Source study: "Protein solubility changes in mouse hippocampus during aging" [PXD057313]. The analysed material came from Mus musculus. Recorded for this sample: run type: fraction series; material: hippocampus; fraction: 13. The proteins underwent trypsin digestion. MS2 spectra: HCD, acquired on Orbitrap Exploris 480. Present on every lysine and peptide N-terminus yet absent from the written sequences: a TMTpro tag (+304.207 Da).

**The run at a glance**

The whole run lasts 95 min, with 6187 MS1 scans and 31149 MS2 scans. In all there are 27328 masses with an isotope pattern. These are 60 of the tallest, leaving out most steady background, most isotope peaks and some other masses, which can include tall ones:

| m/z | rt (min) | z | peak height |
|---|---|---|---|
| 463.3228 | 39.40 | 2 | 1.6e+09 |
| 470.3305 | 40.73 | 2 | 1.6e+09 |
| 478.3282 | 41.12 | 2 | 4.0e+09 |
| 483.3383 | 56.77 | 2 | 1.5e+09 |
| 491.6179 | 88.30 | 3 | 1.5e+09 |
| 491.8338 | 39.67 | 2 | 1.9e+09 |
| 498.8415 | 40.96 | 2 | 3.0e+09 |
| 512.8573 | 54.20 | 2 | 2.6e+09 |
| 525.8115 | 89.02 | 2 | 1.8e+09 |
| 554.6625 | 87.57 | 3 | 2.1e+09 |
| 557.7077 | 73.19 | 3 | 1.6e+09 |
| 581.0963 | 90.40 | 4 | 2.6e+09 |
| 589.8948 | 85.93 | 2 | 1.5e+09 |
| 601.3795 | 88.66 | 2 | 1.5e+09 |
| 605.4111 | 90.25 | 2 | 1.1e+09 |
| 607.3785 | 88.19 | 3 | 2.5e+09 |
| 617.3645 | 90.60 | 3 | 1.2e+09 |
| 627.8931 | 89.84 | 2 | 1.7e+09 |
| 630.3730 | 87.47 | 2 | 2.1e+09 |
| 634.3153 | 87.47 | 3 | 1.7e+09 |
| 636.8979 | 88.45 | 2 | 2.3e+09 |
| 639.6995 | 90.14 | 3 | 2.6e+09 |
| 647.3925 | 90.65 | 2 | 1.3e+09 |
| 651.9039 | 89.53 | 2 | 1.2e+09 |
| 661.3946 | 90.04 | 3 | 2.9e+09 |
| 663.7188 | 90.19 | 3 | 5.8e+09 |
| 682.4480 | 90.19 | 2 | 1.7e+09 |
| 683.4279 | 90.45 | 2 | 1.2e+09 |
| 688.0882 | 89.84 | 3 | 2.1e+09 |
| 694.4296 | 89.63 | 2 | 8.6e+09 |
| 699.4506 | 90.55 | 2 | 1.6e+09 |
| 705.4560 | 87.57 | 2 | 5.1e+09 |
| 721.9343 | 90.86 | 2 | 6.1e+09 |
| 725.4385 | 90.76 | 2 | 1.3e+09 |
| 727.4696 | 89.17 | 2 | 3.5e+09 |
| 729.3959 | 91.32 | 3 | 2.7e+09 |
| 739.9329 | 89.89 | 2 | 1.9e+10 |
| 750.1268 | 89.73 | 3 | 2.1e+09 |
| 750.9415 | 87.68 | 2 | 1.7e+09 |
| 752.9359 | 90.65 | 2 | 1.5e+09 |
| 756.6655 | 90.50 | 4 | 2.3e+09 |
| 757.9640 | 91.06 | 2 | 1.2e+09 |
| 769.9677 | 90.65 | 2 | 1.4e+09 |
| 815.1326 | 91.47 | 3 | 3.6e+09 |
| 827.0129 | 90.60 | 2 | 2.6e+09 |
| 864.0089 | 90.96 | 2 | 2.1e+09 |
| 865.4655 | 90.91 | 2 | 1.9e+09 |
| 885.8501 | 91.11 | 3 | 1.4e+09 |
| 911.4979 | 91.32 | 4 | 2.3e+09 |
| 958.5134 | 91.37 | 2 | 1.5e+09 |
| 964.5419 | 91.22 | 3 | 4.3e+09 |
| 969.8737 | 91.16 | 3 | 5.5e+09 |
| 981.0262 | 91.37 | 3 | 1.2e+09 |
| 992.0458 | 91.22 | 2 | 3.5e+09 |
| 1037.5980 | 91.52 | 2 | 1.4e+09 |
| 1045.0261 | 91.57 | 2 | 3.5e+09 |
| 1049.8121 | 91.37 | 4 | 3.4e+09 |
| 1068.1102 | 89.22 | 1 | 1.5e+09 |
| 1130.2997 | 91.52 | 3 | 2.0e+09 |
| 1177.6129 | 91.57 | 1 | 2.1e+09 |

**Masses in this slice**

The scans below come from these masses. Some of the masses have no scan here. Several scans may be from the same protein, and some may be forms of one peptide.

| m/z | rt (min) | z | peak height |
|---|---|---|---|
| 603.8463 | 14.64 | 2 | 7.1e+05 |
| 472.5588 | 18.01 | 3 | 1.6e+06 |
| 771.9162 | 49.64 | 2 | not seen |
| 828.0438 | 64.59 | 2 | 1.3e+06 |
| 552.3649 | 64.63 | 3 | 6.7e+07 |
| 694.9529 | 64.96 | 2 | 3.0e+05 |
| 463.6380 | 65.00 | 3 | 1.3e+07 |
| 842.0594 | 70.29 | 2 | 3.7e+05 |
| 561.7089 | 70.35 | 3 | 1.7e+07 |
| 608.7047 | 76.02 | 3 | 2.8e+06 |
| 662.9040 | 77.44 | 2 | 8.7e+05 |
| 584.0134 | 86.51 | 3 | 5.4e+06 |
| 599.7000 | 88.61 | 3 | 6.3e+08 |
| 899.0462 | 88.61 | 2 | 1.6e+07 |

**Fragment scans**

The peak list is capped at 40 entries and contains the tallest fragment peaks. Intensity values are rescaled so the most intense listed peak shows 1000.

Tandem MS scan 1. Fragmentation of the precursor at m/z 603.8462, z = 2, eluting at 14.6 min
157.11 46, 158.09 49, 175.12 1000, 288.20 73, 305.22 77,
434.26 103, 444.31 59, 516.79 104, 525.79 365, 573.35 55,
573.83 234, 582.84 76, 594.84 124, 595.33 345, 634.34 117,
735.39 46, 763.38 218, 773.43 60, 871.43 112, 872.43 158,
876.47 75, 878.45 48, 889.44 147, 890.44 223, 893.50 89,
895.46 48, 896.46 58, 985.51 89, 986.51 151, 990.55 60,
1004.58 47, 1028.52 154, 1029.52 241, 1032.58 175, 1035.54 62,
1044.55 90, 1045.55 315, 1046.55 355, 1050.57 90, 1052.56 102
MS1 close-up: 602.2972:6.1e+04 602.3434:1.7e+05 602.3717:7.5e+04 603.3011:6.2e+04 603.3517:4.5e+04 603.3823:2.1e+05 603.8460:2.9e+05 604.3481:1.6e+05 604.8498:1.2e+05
First choice: EAEEIRR [0.85]; alternatively something unlisted [0.15]
Protein: Rho guanine nucleotide exchange factor 2 (Arhgef2, Q60875)
Explained peaks:
y1-H2O	157.11
y1-NH3	158.09
y1	175.12
cleaved tag	305.22
b1	434.26
y3	444.31
b6^2	516.79
y4	573.35
precursor-H2O^2	594.84
precursor-NH3^2	595.33
b3	634.34
a4	735.39
b4	763.38
y6	773.43
b5	876.47
a6	1004.58
b6	1032.58

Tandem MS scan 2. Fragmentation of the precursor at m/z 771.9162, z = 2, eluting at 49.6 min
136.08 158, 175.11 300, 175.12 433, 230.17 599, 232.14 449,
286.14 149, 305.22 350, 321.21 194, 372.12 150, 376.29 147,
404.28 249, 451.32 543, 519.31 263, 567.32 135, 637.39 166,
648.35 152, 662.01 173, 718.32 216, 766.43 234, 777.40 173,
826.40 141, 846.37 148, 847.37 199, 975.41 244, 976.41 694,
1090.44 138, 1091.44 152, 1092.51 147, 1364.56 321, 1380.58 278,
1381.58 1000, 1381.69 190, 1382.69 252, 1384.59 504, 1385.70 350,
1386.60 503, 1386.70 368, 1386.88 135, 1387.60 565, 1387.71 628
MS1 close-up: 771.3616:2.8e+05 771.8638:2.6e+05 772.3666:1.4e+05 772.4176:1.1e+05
First choice: VDEEEGEK [0.99]
Protein: A-kinase anchor protein 12 (Akap12, Q9WTQ5)
Explained peaks:
cleaved tag	305.22
a1	376.29
b1	404.28
y1	451.32
b2	519.31
y3	637.39
b3	648.35
y4	766.43
b4	777.40
b7	1092.51

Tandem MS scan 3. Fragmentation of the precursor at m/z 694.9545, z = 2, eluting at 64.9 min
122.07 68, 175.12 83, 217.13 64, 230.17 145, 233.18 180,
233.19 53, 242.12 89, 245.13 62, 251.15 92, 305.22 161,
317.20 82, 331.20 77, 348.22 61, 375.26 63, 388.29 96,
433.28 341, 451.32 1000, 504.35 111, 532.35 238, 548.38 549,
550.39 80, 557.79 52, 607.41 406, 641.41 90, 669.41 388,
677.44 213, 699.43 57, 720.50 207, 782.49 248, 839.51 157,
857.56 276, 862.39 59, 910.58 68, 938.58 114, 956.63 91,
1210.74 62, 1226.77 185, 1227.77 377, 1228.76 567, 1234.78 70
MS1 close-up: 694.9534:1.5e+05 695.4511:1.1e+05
First choice: QVHLGVK [0.99]
Protein: Carboxypeptidase M (Cpm, Q80V42)
Explained peaks:
internal HL	251.15
cleaved tag	305.22
b1	433.28
y1	451.32
a2	504.35
b2	532.35
y2	550.39
y3	607.41
a3	641.41
b3	669.41
y4	720.50
b4	782.49
b5	839.51
y5	857.56
a6	910.58
b6	938.58
y6	956.63

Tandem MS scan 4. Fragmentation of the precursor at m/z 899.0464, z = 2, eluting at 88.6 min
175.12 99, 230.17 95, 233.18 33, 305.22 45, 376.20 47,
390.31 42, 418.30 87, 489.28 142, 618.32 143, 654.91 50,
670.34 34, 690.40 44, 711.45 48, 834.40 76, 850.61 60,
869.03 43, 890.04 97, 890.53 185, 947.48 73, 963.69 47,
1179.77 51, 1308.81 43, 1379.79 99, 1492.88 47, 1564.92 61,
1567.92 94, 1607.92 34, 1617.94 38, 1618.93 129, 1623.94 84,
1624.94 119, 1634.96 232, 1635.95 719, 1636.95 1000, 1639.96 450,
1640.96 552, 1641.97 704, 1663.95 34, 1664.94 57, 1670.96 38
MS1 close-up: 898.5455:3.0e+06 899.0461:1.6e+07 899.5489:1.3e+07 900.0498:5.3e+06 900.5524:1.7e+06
First choice: LKLSEELSGGR [0.99]
Protein: Actin-related protein 3 (Actr3, Q99JY9)
Explained peaks:
y1	175.12
cleaved tag	305.22
y4	376.20
a1	390.31
b1	418.30
y5	489.28
y6	618.32
b6^2	654.91
y10^2	690.40
b7^2	711.45
y8	834.40
b2	850.61
precursor-H2O^2	890.04
precursor-NH3^2	890.53
y9	947.48
b3	963.69
b5	1179.77
b6	1308.81
y10	1379.79

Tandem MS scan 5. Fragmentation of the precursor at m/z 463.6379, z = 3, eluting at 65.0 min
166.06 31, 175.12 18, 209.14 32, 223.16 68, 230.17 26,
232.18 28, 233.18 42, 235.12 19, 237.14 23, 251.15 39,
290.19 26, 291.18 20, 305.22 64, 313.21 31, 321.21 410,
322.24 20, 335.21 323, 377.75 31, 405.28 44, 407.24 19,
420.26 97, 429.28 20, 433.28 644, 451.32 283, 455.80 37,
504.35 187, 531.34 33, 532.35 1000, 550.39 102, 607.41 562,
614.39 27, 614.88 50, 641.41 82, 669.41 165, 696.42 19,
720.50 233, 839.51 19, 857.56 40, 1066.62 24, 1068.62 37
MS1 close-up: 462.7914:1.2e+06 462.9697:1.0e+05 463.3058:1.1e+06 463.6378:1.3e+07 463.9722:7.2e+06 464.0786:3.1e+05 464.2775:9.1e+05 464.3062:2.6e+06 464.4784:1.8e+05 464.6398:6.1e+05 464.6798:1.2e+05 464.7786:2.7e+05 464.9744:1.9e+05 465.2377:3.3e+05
The same neutral mass as scan 3, in a different charge state and at about the same time. Shared peaks include that scan's b2, b3, b5, y1, y2, y3, y4 and y5.
First choice: QVHLGVK [0.99]
Protein: Carboxypeptidase M (Cpm, Q80V42)
Explained peaks:
internal VH-CO	209.14
internal HL-CO	223.16
internal VH	237.14
internal HL	251.15
cleaved tag	305.22
b3^2	335.21
a1	405.28
internal VHLG	407.24
b5^2	420.26
y5^2	429.28
b1	433.28
y1	451.32
a2	504.35
b2	532.35
y2	550.39
y3	607.41
a3	641.41
b3	669.41
y4	720.50
b5	839.51
y5	857.56

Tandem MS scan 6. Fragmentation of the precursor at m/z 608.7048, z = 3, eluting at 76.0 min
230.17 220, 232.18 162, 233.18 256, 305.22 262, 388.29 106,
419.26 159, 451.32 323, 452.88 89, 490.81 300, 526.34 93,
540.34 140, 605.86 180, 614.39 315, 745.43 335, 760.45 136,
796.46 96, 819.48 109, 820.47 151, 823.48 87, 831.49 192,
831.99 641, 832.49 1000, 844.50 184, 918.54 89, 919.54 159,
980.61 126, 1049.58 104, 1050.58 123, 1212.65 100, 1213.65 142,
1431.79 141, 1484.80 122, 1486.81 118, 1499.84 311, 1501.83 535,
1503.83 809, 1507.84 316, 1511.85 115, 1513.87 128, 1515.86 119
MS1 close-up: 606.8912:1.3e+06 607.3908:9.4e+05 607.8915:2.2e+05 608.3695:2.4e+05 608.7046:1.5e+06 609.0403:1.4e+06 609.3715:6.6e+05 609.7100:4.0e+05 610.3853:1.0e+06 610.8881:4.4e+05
First choice: NKEVMYK [0.98]
Protein: Serine/threonine-protein kinase TBK1 (Tbk1, Q9WUN2)
Explained peaks:
cleaved tag	305.22
b1	419.26
y1	451.32
b3^2	490.81
b4^2	540.34
b5^2	605.86
y2	614.39
y3	745.43
y4	844.50
b3	980.61

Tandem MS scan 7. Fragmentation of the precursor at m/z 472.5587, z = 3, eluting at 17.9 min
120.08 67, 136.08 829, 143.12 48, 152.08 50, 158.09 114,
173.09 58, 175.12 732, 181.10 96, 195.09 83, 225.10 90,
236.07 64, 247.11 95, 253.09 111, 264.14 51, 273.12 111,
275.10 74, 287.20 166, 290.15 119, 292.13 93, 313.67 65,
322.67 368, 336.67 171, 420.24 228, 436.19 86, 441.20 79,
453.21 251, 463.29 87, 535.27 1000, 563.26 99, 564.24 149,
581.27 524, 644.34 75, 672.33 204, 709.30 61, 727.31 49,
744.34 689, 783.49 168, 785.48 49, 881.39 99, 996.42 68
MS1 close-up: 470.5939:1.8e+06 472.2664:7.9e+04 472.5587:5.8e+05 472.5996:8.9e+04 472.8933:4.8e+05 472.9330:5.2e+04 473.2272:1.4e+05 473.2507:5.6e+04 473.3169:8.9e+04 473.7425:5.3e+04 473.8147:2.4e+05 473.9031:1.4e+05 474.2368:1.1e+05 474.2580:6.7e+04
First choice: DDHYQYDR [0.99]
Protein: Protein piccolo (Pclo, Q9QYX7)
Explained peaks:
imm Y	136.08
y1-NH3	158.09
y1	175.12
internal DH-CO	225.10
internal DH	253.09
internal YQ-CO	264.14
y2-NH3	273.12
y2	290.15
internal YQ	292.13
b3^2	336.67
b1	420.24
y3-NH3	436.19
y6^2	441.20
y3	453.21
b2	535.27
y4-H2O	563.26
y4-NH3	564.24
y4	581.27
a3	644.34
b3	672.33
y5-NH3	727.31
y5	744.34
y6	881.39
y7	996.42

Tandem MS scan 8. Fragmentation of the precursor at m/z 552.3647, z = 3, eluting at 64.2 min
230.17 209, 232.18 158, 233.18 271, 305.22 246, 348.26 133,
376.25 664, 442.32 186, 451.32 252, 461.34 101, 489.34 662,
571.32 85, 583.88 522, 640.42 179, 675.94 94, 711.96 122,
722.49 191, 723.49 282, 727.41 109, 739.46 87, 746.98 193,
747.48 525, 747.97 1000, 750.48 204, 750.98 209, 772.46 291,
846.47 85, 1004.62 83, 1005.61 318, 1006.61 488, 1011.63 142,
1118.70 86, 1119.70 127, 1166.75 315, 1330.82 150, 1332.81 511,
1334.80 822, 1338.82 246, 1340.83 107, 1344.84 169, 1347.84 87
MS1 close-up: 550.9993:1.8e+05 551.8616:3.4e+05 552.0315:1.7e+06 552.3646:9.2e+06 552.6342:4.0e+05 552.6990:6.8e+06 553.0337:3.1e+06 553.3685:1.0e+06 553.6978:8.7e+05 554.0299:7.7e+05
First choice: ALPADKK [0.90]
Protein: Protein piccolo (Pclo, Q9QYX7)
Explained peaks:
cleaved tag	305.22
a1	348.26
b1	376.25
y2^2	442.32
y1	451.32
a2	461.34
b2	489.34
y5^2	583.88
y6^2	640.42
b5	772.46
y5	1166.75

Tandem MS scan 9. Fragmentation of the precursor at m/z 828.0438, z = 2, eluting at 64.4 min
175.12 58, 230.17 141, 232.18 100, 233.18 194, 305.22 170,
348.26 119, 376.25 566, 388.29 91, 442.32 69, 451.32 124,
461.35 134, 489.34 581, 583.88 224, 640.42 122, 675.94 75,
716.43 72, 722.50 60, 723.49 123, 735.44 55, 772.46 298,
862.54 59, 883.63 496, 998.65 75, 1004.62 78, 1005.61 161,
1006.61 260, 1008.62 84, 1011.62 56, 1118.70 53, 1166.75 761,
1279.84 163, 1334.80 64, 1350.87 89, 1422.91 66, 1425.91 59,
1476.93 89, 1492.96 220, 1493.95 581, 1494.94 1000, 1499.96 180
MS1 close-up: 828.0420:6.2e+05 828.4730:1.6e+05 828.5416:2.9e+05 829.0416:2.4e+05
The same neutral mass as scan 8, in a different charge state and at about the same time. Shared peaks include scan 8's b1, b2, b5, y1, y5, y5^2 and y6^2.
First choice: ALPADKK [0.95]
Protein: Protein piccolo (Pclo, Q9QYX7)
Explained peaks:
cleaved tag	305.22
a1	348.26
b1	376.25
y1	451.32
a2	461.35
b2	489.34
y5^2	583.88
y6^2	640.42
internal PADK	716.43
b5	772.46
y2	883.63
y3	998.65
y5	1166.75
y6	1279.84

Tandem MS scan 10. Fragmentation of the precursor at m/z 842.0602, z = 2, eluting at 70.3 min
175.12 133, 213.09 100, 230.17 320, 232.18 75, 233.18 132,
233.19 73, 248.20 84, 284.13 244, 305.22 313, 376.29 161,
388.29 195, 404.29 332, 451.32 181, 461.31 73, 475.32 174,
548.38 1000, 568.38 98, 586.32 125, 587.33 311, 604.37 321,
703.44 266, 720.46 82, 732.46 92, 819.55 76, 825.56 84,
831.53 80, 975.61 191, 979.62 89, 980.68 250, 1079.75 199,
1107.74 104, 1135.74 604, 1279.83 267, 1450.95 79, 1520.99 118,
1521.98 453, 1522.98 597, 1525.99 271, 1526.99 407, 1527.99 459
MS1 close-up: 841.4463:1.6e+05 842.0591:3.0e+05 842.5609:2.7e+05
First choice: VAEVKPK [0.98]
Protein: Disheveled-associated activator of morphogenesis 1 (Daam1, Q8BPM0)
Explained peaks:
cleaved tag	305.22
a1	376.29
b1	404.29
y1	451.32
b2	475.32
y2	548.38
b5^2	568.38
b3	604.37
b4	703.44
internal AEVK	732.46
y3	980.68
y4	1079.75
a5	1107.74
b5	1135.74
y6	1279.83

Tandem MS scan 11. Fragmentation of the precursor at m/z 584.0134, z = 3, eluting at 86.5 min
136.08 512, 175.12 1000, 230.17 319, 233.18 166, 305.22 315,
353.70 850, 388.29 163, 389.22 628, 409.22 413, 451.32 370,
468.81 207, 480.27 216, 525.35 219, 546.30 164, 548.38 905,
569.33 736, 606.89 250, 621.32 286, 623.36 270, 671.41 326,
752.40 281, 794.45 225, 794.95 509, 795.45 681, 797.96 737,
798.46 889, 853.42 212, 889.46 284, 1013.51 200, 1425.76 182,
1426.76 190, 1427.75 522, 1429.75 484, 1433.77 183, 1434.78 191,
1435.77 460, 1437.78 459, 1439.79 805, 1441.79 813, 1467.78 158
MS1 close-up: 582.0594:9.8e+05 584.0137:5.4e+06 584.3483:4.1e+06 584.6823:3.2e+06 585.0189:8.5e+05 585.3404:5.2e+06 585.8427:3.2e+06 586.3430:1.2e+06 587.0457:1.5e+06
First choice: KQALYEYAR [0.99]
Protein: Lipid droplet-regulating VLDL assembly factor AUP1 (Aup1, P70295)
Explained peaks:
imm Y	136.08
y1	175.12
cleaved tag	305.22
y3	409.22
b3^2	468.81
b4^2	525.35
b5^2	606.89
b6^2	671.41
y8	1013.51

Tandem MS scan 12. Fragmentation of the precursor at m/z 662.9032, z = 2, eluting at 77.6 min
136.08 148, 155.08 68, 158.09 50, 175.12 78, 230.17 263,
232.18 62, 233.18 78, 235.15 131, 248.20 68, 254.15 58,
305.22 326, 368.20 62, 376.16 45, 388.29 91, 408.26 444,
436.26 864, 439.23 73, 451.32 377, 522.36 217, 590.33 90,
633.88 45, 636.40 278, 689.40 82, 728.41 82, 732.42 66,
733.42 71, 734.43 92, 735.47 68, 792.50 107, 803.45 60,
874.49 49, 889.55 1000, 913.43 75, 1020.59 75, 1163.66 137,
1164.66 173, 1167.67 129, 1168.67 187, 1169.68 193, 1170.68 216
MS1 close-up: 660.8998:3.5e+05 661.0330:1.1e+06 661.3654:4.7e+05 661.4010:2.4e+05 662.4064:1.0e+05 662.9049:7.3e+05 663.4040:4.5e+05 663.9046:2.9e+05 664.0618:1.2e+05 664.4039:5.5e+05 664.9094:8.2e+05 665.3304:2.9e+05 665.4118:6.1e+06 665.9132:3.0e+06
First choice: MPGVNAK [0.99]
Protein: DNA repair endonuclease XPF (Ercc4, Q9QZD4)
Explained peaks:
internal PG	155.08
internal PGV	254.15
cleaved tag	305.22
internal PGVN	368.20
a1	408.26
b1	436.26
internal PGVNA	439.23
y1	451.32
y2	522.36
b3	590.33
y3	636.40
b4	689.40
y4	735.47
y5	792.50
b5	803.45
b6	874.49
y6	889.55

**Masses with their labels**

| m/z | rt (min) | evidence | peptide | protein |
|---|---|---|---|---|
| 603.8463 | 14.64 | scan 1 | EAEEIRR | Arhgef2 |
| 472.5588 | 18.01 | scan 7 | DDHYQYDR | Pclo |
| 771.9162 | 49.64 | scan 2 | VDEEEGEK | Akap12 |
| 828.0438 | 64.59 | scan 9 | ALPADKK | Pclo |
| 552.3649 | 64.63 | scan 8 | ALPADKK | Pclo |
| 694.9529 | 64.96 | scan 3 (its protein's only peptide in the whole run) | QVHLGVK | Cpm (rests on one peptide) |
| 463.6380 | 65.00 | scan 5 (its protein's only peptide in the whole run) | QVHLGVK | Cpm (rests on one peptide) |
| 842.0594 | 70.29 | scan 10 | VAEVKPK | Daam1 |
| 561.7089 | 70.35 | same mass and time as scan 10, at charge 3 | VAEVKPK | Daam1 |
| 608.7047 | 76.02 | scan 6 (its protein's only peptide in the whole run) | NKEVMYK | Tbk1 (rests on one peptide) |
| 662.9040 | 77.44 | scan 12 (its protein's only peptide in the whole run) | MPGVNAK | Ercc4 (rests on one peptide) |
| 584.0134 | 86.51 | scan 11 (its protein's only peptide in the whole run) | KQALYEYAR | Aup1 (rests on one peptide) |
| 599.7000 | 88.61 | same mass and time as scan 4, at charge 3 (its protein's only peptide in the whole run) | LKLSEELSGGR | Actr3 (rests on one peptide) |
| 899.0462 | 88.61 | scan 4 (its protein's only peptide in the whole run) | LKLSEELSGGR | Actr3 (rests on one peptide) |

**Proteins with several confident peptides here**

- Scans 7, 8 and 9: 2 peptides of Protein piccolo (Pclo, Q9QYX7). These scans cover residues 1154-1160 and 2900-2907 of its 5068 residues.